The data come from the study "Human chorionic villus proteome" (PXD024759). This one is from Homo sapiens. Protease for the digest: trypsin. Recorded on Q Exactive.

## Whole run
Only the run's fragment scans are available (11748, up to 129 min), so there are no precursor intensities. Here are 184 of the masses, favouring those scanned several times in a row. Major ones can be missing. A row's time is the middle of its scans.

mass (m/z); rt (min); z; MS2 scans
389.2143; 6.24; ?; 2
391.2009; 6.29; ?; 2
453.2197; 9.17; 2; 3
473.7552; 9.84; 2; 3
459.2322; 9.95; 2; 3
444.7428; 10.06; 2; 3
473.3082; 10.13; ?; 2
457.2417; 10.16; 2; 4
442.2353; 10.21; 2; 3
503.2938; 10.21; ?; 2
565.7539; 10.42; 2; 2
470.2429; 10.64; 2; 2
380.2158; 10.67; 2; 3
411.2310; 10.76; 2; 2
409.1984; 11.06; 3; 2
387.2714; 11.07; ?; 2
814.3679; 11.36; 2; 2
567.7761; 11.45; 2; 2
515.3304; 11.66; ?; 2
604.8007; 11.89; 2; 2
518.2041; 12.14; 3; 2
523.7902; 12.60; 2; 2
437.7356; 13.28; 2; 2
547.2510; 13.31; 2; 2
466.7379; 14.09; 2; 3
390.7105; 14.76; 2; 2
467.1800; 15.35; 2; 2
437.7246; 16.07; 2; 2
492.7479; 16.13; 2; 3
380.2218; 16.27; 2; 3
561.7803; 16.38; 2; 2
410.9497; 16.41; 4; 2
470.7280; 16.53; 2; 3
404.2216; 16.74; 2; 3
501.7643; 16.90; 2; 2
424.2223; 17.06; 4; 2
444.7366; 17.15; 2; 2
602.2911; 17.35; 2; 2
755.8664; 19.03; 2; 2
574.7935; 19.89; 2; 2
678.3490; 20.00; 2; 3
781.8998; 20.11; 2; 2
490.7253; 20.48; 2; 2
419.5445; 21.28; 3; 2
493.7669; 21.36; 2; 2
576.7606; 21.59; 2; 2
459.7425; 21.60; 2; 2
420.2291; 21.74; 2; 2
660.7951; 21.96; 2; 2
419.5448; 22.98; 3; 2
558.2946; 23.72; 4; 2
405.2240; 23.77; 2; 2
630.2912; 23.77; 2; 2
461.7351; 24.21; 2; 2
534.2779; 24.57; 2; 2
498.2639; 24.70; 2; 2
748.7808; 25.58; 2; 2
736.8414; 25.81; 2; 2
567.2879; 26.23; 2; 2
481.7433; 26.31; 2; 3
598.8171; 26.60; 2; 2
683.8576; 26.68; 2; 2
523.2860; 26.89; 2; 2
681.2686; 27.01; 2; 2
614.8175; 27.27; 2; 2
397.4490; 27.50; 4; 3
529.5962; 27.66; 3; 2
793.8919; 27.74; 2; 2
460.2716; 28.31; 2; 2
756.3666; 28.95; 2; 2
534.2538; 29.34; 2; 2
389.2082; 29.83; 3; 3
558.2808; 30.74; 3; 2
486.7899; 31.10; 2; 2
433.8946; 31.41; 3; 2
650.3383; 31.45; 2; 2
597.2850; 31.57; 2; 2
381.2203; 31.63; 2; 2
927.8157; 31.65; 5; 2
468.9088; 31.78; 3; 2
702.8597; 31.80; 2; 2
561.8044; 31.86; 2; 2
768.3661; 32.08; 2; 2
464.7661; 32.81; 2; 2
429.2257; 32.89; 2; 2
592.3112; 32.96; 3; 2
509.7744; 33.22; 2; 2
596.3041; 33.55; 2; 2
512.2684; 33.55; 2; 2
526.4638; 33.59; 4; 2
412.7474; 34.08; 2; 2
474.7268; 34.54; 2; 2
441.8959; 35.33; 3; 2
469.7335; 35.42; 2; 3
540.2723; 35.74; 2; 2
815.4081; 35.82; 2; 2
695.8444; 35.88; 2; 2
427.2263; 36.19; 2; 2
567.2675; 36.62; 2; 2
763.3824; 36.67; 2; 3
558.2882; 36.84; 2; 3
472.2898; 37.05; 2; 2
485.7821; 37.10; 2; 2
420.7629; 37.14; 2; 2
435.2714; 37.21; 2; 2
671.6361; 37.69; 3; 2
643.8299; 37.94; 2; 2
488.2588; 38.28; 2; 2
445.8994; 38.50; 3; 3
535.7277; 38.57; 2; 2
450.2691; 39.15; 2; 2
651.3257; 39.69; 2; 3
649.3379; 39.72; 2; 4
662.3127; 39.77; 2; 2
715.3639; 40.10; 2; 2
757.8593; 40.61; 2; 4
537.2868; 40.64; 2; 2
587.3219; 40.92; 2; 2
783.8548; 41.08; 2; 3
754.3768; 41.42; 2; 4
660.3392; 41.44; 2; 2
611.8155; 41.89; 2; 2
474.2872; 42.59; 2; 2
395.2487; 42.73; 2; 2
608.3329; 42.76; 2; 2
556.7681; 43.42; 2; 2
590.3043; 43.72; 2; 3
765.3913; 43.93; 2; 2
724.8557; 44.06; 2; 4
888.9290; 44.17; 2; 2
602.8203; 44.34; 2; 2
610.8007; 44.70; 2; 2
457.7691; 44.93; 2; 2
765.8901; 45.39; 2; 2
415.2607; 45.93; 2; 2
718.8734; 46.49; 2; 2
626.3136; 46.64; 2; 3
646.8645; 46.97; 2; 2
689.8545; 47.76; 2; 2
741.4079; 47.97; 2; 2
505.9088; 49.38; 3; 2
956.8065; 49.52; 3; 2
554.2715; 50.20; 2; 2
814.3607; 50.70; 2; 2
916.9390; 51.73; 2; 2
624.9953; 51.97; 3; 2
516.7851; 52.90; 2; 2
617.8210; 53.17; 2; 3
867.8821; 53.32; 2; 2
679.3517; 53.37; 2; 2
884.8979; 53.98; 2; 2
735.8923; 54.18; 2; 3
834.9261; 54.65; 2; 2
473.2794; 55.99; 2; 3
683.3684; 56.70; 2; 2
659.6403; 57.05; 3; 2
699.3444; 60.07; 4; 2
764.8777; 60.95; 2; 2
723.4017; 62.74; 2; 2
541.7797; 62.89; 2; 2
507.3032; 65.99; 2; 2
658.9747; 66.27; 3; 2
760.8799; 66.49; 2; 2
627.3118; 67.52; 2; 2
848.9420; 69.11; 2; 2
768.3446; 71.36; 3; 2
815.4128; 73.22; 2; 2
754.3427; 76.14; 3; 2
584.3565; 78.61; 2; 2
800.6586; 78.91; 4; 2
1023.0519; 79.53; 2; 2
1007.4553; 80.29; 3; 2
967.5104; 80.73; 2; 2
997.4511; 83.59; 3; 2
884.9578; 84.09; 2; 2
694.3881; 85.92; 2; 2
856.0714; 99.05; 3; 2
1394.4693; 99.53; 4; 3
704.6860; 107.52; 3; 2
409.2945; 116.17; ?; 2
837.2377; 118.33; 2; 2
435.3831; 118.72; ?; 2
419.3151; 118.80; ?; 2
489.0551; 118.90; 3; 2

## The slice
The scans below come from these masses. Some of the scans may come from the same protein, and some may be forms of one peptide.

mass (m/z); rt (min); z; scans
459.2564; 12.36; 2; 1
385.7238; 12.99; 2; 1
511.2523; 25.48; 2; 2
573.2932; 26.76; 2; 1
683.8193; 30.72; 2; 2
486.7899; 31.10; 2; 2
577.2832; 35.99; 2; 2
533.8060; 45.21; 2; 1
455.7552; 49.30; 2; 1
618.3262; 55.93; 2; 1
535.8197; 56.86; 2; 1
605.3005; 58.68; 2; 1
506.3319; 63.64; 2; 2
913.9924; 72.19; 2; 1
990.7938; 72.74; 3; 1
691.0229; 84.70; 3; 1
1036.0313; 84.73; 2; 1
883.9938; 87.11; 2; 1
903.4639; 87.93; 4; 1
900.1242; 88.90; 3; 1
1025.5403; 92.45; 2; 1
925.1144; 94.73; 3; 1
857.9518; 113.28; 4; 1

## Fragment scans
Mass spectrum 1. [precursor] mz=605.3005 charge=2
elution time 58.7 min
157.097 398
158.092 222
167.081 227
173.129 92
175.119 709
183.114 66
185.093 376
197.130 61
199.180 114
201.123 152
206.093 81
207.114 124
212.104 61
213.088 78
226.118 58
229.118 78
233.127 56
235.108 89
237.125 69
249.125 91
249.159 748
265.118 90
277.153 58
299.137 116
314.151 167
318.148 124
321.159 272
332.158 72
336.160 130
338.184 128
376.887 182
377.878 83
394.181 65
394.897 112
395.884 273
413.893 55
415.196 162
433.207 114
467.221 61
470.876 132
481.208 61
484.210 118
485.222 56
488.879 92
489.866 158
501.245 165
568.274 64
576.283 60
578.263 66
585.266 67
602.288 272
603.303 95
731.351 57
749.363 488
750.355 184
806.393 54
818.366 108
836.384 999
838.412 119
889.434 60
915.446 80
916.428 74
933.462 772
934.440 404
Peptide matches:
1. IYPSFTYYR (confidence 99%)
Protein: Pregnancy-specific beta-1-glycoprotein 9 (PSG9, Q00887) (or a close relative)
Matched peaks: y1 175.119, y2 338.184, y3 501.245, y4 602.288, y5 749.363, y6 836.384, y7 933.462, y7^2 467.221, b2 277.153, y1-17 158.092, y2-17 321.159, y3-17 484.210, y4-17 585.266, y5-18 731.351, y7-18 915.446, y7-17 916.428, a2 249.159, int PS-28 157.097, int PS-18 167.081, int PS 185.093, int SF-28 207.114, int SF 235.108, int TY-28 237.125, int FT 249.125, int TY 265.118, int PSF-18 314.151, int PSF 332.158, int PSFT 433.207

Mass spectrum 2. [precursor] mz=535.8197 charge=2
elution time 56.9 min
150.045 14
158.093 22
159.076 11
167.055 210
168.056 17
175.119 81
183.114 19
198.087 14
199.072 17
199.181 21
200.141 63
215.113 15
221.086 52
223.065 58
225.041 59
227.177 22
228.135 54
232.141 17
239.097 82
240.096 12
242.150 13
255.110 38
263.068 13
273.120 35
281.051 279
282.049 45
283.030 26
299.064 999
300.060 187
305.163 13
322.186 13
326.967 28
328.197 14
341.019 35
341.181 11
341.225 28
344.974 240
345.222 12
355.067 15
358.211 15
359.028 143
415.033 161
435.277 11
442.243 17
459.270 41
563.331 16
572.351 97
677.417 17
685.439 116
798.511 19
Peptide matches:
1. GTNIILNIGR (confidence 99%)
Protein: Aromatase (CYP19A1, P11511)
Matched peaks: y1 175.119, y2 232.141, y3 345.222, y4 459.270, y5 572.351, y6 685.439, y7 798.511, b2 159.076, b3 273.120, y1-17 158.093, y2-17 215.113, y3-17 328.197, y4-17 442.243, b3-18 255.110

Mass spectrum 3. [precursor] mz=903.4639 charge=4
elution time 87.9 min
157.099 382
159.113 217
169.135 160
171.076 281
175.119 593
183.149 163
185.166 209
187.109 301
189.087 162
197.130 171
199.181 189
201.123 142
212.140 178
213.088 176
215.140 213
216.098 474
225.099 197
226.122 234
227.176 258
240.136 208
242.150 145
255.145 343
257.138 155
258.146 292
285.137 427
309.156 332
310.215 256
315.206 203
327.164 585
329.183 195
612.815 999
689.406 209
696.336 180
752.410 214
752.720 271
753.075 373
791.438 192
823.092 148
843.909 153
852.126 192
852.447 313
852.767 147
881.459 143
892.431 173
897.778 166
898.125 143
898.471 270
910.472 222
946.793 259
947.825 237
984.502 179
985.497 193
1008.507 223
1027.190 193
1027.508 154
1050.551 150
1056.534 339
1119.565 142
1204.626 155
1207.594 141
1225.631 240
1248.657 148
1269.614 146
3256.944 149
Peptide matches:
1. GVTSVSQIFHSPDLAIRDTFVN[Deamidated]ASRTLYSSSPR with an M+1 precursor (confidence 85%)
Protein: Plasma protease C1 inhibitor (SERPING1, P05155)
Matched peaks: y1 175.119, y6 696.336, y8 910.472, y11^2 612.815, y20^3 752.410, y22^3 823.092, y24^3 897.778, y25^3 946.793, y26^3 984.502, y27^3 1027.190, b2 157.099, b3 258.146, b10 1056.534, y2-17 255.145, y11-17 1207.594, y16-18^2 892.431, y18-17^2 1027.508, y20-17^2 1119.565, y22-17^2 1225.631, b3-18 240.136, b4-18 327.164, int SQI 329.183

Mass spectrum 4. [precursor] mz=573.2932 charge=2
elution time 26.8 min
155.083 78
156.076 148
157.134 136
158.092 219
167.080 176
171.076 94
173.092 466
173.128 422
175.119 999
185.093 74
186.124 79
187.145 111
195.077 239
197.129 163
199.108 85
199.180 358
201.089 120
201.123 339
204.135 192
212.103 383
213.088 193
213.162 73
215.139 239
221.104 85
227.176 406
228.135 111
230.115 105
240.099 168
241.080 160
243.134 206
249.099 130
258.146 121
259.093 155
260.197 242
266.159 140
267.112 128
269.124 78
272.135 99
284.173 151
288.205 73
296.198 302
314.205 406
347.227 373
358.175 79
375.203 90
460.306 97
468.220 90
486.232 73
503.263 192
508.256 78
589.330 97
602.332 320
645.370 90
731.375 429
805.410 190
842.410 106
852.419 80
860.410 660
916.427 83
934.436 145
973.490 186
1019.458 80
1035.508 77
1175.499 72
Peptide matches:
1. TAIEEVQAER (confidence 99%)
Protein: Prolyl 3-hydroxylase 1 (P3H1, Q32P28)
Matched peaks: y1 175.119, y3 375.203, y4 503.263, y5 602.332, y6 731.375, y7 860.410, y8 973.490, b2 173.092, b8 842.410, y1-17 158.092, y3-17 358.175, y4-17 486.232, b2-18 155.083

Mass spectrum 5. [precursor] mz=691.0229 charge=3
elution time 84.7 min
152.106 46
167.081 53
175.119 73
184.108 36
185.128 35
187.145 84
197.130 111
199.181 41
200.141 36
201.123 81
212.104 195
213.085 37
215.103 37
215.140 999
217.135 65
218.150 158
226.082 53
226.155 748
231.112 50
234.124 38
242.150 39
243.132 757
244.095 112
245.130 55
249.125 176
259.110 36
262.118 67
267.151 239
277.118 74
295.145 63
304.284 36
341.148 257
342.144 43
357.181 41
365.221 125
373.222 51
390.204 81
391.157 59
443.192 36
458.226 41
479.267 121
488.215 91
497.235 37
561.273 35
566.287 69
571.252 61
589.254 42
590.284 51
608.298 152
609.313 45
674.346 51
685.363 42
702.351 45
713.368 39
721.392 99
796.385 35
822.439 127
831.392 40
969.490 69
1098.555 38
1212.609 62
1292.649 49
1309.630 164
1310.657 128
Peptide matches:
1. LEFFPKPNEFTLENFAK (confidence 99%)
Protein: Aromatase (CYP19A1, P11511)
Matched peaks: y2 218.150, y3 365.221, y4 479.267, y5 608.298, y6 721.392, y7 822.439, y8 969.490, y9 1098.555, y10 1212.609, y11 1309.630, b2 243.132, b3 390.204, y2-18 200.141, y2-17 201.123, y5-18 590.284, a2 215.140, int PN-28 184.108, int PN 212.104, int FP-28 217.135, int NE-18 226.082, int PK 226.155, int FT-18 231.112, int NF-28 234.124, int NE 244.095, int FP 245.130, int FT 249.125, int EF-18 259.110, int NF 262.118, int FF-28 267.151, int EF 277.118, int FF 295.145, int PNE 341.148, int LEN 357.181, int FPK 373.222, int TLEN 458.226, int PNEF 488.215, int PNEFTL 702.351, int PKPNEF 713.368

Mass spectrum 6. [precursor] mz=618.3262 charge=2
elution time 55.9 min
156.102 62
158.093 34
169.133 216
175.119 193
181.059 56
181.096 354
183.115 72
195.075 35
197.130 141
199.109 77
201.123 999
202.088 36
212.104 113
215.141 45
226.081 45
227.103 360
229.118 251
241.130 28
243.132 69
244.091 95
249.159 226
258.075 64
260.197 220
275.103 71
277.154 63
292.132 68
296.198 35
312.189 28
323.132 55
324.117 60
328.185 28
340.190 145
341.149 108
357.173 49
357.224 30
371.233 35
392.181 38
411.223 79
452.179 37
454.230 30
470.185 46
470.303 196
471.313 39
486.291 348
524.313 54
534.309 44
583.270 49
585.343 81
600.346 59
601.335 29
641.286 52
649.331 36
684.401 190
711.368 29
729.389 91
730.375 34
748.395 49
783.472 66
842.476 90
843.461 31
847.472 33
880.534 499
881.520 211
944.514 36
Peptide matches:
1. YQPVVDLVM[Oxidation]R (confidence 90%)
Protein: Aromatase (CYP19A1, P11511)
Matched peaks: y1 175.119, y4 534.309, y5 649.331, y6 748.395, y7 847.472, y8 944.514, b2 292.132, y1-17 158.093, y3-64 357.224, y6-64 684.401, y7-64 783.472, b2-17 275.103

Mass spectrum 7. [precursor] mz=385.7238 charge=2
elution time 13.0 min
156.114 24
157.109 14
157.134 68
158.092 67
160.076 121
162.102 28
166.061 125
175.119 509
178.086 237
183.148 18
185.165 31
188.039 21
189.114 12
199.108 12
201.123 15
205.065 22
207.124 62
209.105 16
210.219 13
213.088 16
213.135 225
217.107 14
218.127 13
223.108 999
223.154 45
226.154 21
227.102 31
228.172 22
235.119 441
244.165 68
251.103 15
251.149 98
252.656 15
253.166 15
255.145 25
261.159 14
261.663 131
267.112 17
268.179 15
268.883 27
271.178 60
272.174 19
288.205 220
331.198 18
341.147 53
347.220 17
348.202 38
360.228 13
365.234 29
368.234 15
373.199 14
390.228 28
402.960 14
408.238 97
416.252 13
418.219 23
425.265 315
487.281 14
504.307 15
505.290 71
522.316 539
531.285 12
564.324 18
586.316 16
Peptide matches:
1. ALPENVK (confidence 85%)
Protein: Ectonucleoside triphosphate diphosphohydrolase 1 (ENTPD1, P49961) (or a close relative)
Matched peaks: y3 360.228, y5 586.316, y2-18 228.172, a2 157.134

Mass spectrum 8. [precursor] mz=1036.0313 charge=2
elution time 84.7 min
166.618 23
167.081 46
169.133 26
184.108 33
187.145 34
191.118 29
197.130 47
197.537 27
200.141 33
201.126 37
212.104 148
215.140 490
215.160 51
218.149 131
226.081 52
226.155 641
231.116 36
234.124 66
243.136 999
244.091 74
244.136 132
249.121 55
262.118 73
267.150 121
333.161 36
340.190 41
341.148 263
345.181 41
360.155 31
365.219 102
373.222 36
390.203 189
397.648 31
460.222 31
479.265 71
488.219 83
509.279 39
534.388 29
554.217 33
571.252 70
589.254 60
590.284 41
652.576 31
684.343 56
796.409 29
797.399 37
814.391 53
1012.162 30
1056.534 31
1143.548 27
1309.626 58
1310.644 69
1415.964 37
The same neutral mass as scan 5, in a different charge state and at about the same time. Shared peaks include scan 5's b2, b3, y2, y3, y4 and y11.
Peptide matches:
1. LEFFPKPNEFTLENFAK (confidence 90%)
Protein: Aromatase (CYP19A1, P11511)
Matched peaks: y2 218.149, y3 365.219, y4 479.265, y11 1309.626, b2 243.136, b3 390.203, y2-18 200.141, y2-17 201.126, y5-18 590.284, a2 215.140, int PN-28 184.108, int PN 212.104, int NE-18 226.081, int PK 226.155, int NF-28 234.124, int NE 244.091, int NF 262.118, int PNE 341.148, int FPK 373.222

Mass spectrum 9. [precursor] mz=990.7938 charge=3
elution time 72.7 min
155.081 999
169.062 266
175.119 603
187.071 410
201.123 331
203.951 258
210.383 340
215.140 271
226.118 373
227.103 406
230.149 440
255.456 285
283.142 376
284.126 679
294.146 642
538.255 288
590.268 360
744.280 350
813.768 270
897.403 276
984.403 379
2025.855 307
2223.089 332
Peptide matches: none found

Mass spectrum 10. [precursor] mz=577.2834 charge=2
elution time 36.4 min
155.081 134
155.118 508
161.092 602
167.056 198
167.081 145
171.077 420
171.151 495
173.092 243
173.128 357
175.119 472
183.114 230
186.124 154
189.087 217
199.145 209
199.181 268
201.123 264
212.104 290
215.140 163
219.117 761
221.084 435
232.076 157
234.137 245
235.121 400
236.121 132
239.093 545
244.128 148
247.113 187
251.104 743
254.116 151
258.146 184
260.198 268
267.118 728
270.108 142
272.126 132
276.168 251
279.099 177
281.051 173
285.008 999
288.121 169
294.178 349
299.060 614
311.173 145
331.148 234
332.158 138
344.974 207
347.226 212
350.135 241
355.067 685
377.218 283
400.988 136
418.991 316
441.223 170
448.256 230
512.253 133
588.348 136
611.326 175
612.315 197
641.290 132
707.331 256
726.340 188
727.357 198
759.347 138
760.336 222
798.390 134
Peptide matches:
1. M[Oxidation]VTVC[Carbamidomethyl]AESLK (confidence 90%)
Protein: Aromatase (CYP19A1, P11511)
Matched peaks: y2 260.198, y3 347.226, y6 707.331, b2 247.113, b2-64 183.114, a2 219.117

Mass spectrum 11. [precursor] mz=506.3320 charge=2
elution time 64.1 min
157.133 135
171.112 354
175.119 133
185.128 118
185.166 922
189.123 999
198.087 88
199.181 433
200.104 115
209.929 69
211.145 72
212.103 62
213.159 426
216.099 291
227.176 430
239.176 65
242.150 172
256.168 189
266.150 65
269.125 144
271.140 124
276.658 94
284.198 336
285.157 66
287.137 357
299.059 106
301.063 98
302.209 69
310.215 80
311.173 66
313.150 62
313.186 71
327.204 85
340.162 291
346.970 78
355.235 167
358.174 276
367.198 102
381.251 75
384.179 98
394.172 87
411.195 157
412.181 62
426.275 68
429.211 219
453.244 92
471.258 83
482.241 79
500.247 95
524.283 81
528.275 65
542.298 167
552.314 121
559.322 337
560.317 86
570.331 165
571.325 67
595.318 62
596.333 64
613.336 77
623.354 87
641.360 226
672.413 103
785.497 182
Peptide matches:
1. ILILPSVTR (confidence 99%)
Protein: Pregnancy-specific beta-1-glycoprotein 9 (PSG9, Q00887) (or a close relative)
Matched peaks: y1 175.119, y5 559.322, y6 672.413, y7 785.497, b2 227.176, y5-17 542.298, a2 199.181
Probable second peptide in the scan: LVAASQAALGL (2+), giving y2 189.123, b2 213.159, b3 284.198, y3 302.209, b4 355.235, b6 570.331

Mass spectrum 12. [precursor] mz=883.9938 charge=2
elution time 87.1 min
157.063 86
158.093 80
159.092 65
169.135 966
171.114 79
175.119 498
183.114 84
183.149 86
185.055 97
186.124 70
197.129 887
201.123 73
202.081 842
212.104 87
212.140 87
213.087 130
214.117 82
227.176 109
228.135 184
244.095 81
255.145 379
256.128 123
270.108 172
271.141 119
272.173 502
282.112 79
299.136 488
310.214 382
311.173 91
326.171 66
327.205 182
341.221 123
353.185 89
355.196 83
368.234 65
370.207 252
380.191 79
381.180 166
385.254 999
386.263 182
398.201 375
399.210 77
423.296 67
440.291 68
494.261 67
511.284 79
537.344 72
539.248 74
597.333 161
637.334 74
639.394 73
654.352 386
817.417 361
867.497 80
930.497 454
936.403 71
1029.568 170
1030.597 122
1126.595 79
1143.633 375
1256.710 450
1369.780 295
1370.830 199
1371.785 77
Peptide matches:
1. SNPVILNVLYGPDLPR (confidence 99%)
Protein: Pregnancy-specific beta-1-glycoprotein 9 (PSG9, Q00887)
Matched peaks: y1 175.119, y2 272.173, y3 385.254, y5 597.333, y6 654.352, y7 817.417, y8 930.497, y9 1029.568, y11 1256.710, y12 1369.780, b2 202.081, b3 299.136, b4 398.201, b5 511.284, y1-17 158.093, y2-17 255.145, y3-17 368.234, y6-17 637.334, y10-17 1126.595, b2-17 185.055, b3-17 282.112, b4-18 380.191, b4-17 381.180, b5-17 494.261, a3 271.141, a4 370.207, int PV-28 169.135, int NV-28 186.124, int PV 197.129, int NP 212.104, int PD 213.087, int NV 214.117, int IL 227.176, int LN 228.135, int GPD 270.108, int NPV 311.173, int PDL 326.171, int PVIL 423.296

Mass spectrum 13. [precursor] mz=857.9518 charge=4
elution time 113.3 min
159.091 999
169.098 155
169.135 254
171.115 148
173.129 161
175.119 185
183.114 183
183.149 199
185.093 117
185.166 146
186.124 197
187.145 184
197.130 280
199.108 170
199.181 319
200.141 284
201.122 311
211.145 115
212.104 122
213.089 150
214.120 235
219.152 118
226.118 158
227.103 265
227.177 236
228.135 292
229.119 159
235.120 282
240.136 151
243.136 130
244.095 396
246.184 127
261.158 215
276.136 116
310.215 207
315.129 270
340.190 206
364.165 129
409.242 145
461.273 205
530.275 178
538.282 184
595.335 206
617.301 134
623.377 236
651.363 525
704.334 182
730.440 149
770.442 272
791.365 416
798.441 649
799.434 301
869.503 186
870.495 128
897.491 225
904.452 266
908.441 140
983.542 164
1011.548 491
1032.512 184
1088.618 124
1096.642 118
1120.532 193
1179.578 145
Peptide matches:
1. RFAYLFVNINVTSEPHEVSALWFLWYVK (confidence 90%)
Protein: Amine oxidase [flavin-containing] A (MAOA, P21397)
Matched peaks: y2 246.184, y3 409.242, y4 595.335, b4 538.282, b5 651.363, b6 798.441, b7 897.491, b8 1011.548, a6 770.442, int EPH 364.165, imm W 159.091

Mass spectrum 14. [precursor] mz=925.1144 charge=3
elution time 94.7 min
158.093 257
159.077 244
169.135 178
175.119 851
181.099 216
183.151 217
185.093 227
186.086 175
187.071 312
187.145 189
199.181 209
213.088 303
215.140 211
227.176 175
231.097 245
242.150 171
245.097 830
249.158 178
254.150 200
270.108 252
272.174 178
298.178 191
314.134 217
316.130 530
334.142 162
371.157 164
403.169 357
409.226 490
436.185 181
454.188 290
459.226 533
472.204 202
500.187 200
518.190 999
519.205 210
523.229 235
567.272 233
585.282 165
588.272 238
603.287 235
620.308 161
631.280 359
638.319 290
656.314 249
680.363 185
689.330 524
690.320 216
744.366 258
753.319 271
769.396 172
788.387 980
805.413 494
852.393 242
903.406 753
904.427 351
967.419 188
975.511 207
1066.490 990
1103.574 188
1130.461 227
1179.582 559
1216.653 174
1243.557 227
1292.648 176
Peptide matches:
1. GTETTLALPM[Oxidation]ASDLLLYDVTENSM[Oxidation]R (confidence 90%)
Protein: Collagen alpha-1(XIV) chain (COL14A1, Q05707)
Matched peaks: y1 175.119, y4 523.229, y6 753.319, y7 852.393, y8 967.419, y9 1130.461, y10 1243.557, b2 159.077, b6 603.287, y1-17 158.093, y5-64 588.272, y7-64 788.387, y11-64 1292.648, b3-18 270.108, b4-18 371.157, b5-18 472.204, b6-18 585.282, b7-18 656.314, b8-18 769.396, int PM[Oxidation]A 316.130, int PM[Oxidation]ASD 518.190

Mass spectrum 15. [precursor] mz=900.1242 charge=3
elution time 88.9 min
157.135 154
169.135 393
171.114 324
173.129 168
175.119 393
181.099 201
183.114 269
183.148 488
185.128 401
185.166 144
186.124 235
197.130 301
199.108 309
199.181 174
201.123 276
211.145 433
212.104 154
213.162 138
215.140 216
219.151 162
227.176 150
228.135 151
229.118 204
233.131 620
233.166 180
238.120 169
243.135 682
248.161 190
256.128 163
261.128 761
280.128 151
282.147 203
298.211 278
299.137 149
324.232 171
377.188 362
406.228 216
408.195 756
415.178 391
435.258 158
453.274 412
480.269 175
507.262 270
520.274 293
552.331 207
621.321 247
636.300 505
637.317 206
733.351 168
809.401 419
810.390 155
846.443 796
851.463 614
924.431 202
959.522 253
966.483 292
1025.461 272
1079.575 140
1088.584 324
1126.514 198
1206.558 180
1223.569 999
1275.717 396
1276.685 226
Peptide matches:
1. M[Oxidation]LFVEPILEVSSLPTTN[Deamidated]STTNSATK with an M+1 precursor (confidence 90%)
Protein: Plasma protease C1 inhibitor (SERPING1, P05155)
Matched peaks: y2 248.161, y4 406.228, y5 520.274, y6 621.321, y8 809.401, y9 924.431, y10 1025.461, y11 1126.514, y12 1223.569, b2 261.128, b3 408.195, b4 507.262, b5 636.300, b6 733.351, b7 846.443, b8 959.522, b9 1088.584, y12-17 1206.558, b2-64 197.130, a2 233.131, int EPIL 453.274

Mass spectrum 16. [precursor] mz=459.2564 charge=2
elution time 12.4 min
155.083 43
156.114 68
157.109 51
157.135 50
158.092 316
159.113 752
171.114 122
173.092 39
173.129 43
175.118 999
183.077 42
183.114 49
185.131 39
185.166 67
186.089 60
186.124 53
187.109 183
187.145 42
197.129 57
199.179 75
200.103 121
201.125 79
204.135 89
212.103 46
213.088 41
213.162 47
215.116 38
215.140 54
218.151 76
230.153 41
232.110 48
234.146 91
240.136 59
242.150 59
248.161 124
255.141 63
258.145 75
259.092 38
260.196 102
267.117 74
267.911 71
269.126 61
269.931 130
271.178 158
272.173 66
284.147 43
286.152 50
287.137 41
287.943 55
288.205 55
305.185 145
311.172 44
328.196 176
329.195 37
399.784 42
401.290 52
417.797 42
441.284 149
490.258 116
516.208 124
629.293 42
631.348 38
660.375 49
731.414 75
Peptide matches:
1. SVAGIGQTGK (confidence 98%)
Protein: Scavenger receptor class B member 1 (SCARB1, Q8WTV0)
Matched peaks: y2 204.135, y3 305.185, y5 490.258, y7 660.375, y8 731.414, b2 187.109, b3 258.145, y2-18 186.124, b3-18 240.136, a2 159.113, a3 230.153, int AGI 242.150, int GQT-18 269.126, int GQT 287.137
Probable second peptide in the scan: ERDDILR (2+), giving y1 175.118, b2 286.152, y2 288.205, y3 401.290, b4 516.208, b5 629.293, y5 631.348

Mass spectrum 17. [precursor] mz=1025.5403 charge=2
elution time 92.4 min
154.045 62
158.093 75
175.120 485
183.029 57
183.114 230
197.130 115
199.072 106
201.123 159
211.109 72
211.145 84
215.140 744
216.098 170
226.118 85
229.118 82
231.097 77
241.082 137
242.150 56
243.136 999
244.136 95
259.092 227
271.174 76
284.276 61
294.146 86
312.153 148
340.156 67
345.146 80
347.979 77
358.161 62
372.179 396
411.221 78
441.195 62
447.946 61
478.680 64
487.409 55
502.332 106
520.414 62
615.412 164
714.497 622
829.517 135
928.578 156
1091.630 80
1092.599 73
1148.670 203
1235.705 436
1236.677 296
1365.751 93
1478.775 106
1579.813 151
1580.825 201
Peptide matches:
1. LEEVTNESGYVDVLTLLR (confidence 99%)
Protein: Aromatase (CYP19A1, P11511)
Matched peaks: y1 175.120, y4 502.332, y5 615.412, y6 714.497, y7 829.517, y8 928.578, y9 1091.630, y10 1148.670, y11 1235.705, y13 1478.775, y14 1579.813, b2 243.136, b3 372.179, y1-17 158.093, y2-17 271.174, a2 215.140, int VT-18 183.114, int VT 201.123, int EV-18 211.109, int TN 216.098, int EV 229.118, int EE-28 231.097, int EE-18 241.082, int EE 259.092, int EEV 358.161, y14 isotope 1580.825

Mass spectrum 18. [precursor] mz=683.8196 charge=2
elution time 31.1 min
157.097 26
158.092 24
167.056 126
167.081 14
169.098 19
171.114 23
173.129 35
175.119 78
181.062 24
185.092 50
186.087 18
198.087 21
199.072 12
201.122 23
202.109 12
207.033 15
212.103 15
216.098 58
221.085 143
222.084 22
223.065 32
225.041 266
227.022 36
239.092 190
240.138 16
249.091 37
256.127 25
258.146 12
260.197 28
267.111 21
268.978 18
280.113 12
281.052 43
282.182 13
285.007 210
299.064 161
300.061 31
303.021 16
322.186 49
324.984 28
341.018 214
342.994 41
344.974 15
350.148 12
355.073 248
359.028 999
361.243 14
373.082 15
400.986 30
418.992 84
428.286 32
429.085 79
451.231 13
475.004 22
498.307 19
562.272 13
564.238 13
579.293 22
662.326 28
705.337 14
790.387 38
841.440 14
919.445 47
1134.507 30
Peptide matches:
1. M[Oxidation]TNYDVEHTIK (confidence 90%)
Protein: Annexin A6 (ANXA6, P08133)
Matched peaks: y2 260.197, y3 361.243, y4 498.307, y7 841.440, b2 249.091, b2-64 185.092

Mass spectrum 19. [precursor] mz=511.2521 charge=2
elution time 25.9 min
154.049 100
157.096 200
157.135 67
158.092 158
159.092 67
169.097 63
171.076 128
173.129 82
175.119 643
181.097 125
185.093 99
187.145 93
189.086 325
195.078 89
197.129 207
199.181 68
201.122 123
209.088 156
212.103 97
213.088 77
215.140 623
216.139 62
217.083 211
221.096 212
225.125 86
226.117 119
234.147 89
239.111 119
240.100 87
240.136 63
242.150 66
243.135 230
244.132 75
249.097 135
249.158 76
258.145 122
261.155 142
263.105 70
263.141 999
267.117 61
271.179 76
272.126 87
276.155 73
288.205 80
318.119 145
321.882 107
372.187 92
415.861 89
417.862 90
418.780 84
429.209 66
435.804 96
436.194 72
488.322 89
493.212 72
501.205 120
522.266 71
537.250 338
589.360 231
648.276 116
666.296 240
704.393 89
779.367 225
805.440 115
Peptide matches:
1. ELLETTC[Carbamidomethyl]R (confidence 99%)
Protein: Acetyl-coenzyme A synthetase 2-like, mitochondrial (ACSS1, Q9NUB1)
Matched peaks: y1 175.119, y3 436.194, y4 537.250, y5 666.296, y6 779.367, b2 243.135, y1-17 158.092, y2-17 318.119, y5-18 648.276, b2-18 225.125, a2 215.140

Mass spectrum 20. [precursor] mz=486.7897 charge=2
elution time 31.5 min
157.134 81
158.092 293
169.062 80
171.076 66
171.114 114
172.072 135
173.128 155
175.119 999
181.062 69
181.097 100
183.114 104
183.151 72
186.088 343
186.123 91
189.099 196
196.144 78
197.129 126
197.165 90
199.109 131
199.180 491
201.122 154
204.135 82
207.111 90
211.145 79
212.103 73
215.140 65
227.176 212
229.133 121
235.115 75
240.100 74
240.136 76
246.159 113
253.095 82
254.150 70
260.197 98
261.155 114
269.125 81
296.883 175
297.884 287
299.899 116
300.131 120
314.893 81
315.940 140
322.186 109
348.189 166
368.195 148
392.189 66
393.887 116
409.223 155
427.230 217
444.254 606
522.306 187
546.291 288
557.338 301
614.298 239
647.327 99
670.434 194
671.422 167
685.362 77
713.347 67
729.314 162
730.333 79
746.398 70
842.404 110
Peptide matches:
1. LLVTPTSGGK (confidence 99%)
Protein: Collagen alpha-1(XIV) chain (COL14A1, Q05707)
Matched peaks: y2 204.135, y3 261.155, y4 348.189, y6 546.291, y7 647.327, y8 746.398, b2 227.176, y2-18 186.123, a2 199.180

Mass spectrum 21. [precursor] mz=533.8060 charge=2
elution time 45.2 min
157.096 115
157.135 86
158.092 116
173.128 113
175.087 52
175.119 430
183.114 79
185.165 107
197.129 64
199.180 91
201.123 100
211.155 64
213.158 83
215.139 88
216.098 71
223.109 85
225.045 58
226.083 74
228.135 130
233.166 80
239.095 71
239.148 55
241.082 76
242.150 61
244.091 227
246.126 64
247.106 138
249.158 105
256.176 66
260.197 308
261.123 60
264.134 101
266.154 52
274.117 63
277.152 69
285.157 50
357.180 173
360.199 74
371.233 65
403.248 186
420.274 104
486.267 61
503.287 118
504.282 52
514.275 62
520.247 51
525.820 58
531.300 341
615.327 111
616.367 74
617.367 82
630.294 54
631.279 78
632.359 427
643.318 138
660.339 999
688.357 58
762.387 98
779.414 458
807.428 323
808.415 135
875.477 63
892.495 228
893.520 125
Peptide matches:
1. RVFQEFIK (confidence 95%)
Protein: Annexin A6 (ANXA6, P08133)
Matched peaks: y2 260.197, b2 256.176, b3 403.248, b4 531.300, b4^2 266.154, b5 660.339, b6 807.428, y7-18 892.495, b2-17 239.148, b4-17 514.275, b5-17 643.318, a6 779.414

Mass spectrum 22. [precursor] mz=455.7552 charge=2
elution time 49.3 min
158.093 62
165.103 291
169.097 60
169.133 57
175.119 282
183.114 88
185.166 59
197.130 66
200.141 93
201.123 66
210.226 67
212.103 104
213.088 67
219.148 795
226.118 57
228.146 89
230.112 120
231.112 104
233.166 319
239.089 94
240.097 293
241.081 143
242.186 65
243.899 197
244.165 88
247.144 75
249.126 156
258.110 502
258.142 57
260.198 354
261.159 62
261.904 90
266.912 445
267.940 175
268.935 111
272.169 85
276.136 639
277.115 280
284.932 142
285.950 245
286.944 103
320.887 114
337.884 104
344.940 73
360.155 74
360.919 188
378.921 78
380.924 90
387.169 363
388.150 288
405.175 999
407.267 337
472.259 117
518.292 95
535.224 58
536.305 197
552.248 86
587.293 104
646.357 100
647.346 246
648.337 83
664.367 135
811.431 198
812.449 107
Peptide matches:
1. VFQEFIK (confidence 99%)
Protein: Annexin A6 (ANXA6, P08133)
Matched peaks: y2 260.198, y3 407.267, y4 536.305, y5 664.367, y6 811.431, b2 247.144, y2-18 242.186, y4-18 518.292, y5-18 646.357, y5-17 647.346, a2 219.148, int FQE-18 387.169, int FQE 405.175, int FQEF 552.248

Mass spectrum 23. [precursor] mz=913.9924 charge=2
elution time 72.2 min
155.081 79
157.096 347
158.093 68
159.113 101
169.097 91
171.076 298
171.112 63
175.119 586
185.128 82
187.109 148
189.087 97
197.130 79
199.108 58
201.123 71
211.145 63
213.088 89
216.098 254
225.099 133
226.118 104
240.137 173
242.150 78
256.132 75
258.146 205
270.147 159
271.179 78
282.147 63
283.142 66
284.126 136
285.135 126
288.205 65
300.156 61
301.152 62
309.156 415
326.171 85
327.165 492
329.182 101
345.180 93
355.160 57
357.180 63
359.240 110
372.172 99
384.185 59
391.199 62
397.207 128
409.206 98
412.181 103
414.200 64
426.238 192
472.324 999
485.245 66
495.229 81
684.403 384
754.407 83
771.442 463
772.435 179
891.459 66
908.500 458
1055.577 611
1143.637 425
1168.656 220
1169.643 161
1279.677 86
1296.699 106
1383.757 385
Peptide matches:
1. GVTSVSQIFHSPDLAIR (confidence 99%)
Protein: Plasma protease C1 inhibitor (SERPING1, P05155)
Matched peaks: y1 175.119, y2 288.205, y3 359.240, y4 472.324, y6 684.403, y7 771.442, y8 908.500, y9 1055.577, y10 1168.656, y11 1296.699, y12 1383.757, b2 157.096, b3 258.146, b4 345.180, b8 772.435, y1-17 158.093, y2-17 271.179, y8-17 891.459, y11-17 1279.677, b3-18 240.137, b4-18 327.165, b5-18 426.238, b8-18 754.407, int SV-28 159.113, int SV-18 169.097, int TS-18 171.076, int LA 185.128, int SV 187.109, int TS 189.087, int VT 201.123, int PD 213.088, int SQ 216.098, int HS 225.099, int QI 242.150, int FH 285.135, int DLA 300.156, int PDL 326.171, int SQI 329.182, int FHS 372.172

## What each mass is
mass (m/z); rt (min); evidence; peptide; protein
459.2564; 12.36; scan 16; SVAGIGQTGK; SCARB1
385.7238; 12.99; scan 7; ALPENVK; ENTPD1 (or a close relative)
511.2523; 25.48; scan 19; ELLETTC[Carbamidomethyl]R; ACSS1
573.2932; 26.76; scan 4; TAIEEVQAER; P3H1
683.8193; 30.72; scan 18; M[Oxidation]TNYDVEHTIK; ANXA6
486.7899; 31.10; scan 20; LLVTPTSGGK; COL14A1
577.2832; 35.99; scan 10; M[Oxidation]VTVC[Carbamidomethyl]AESLK; CYP19A1
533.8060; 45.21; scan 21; RVFQEFIK; ANXA6
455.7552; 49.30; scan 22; VFQEFIK; ANXA6
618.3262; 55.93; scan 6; YQPVVDLVM[Oxidation]R; CYP19A1
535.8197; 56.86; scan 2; GTNIILNIGR; CYP19A1
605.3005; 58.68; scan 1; IYPSFTYYR; PSG9 (or a close relative)
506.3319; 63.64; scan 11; ILILPSVTR; PSG9 (or a close relative)
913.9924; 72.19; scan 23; GVTSVSQIFHSPDLAIR; SERPING1
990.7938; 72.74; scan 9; unknown; -
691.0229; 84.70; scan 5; LEFFPKPNEFTLENFAK; CYP19A1
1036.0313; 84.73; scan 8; LEFFPKPNEFTLENFAK; CYP19A1
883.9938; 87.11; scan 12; SNPVILNVLYGPDLPR; PSG9
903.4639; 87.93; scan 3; GVTSVSQIFHSPDLAIRDTFVN[Deamidated]ASRTLYSSSPR with an M+1 precursor; SERPING1
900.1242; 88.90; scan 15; M[Oxidation]LFVEPILEVSSLPTTN[Deamidated]STTNSATK with an M+1 precursor; SERPING1
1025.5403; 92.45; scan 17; LEEVTNESGYVDVLTLLR; CYP19A1
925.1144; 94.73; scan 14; GTETTLALPM[Oxidation]ASDLLLYDVTENSM[Oxidation]R; COL14A1
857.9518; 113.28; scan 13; RFAYLFVNINVTSEPHEVSALWFLWYVK; MAOA

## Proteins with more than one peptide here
- Scans 1, 11 and 12: 3 peptides of Pregnancy-specific beta-1-glycoprotein 9 (PSG9, Q00887). These scans cover residues 294-302 and 321-345 of its 426 residues. 2 of the peptides could also come from a close relative.
- Scans 2, 5, 6, 8, 10 and 17: 5 peptides of Aromatase (CYP19A1, P11511). These scans cover residues 160-169, 175-192, 366-375, 391-400 and 404-420 of its 503 residues.
- Scans 3, 15 and 23: 3 peptides of Plasma protease C1 inhibitor (SERPING1, P05155). These scans cover residues 53-77 and 217-249 of its 500 residues.
- Scans 14 and 20: 2 peptides of Collagen alpha-1(XIV) chain (COL14A1, Q05707). These scans cover residues 62-71 and 436-460 of its 1796 residues.
- Scans 18, 21 and 22: 3 peptides of Annexin A6 (ANXA6, P08133). These scans cover residues 561-579 of its 673 residues.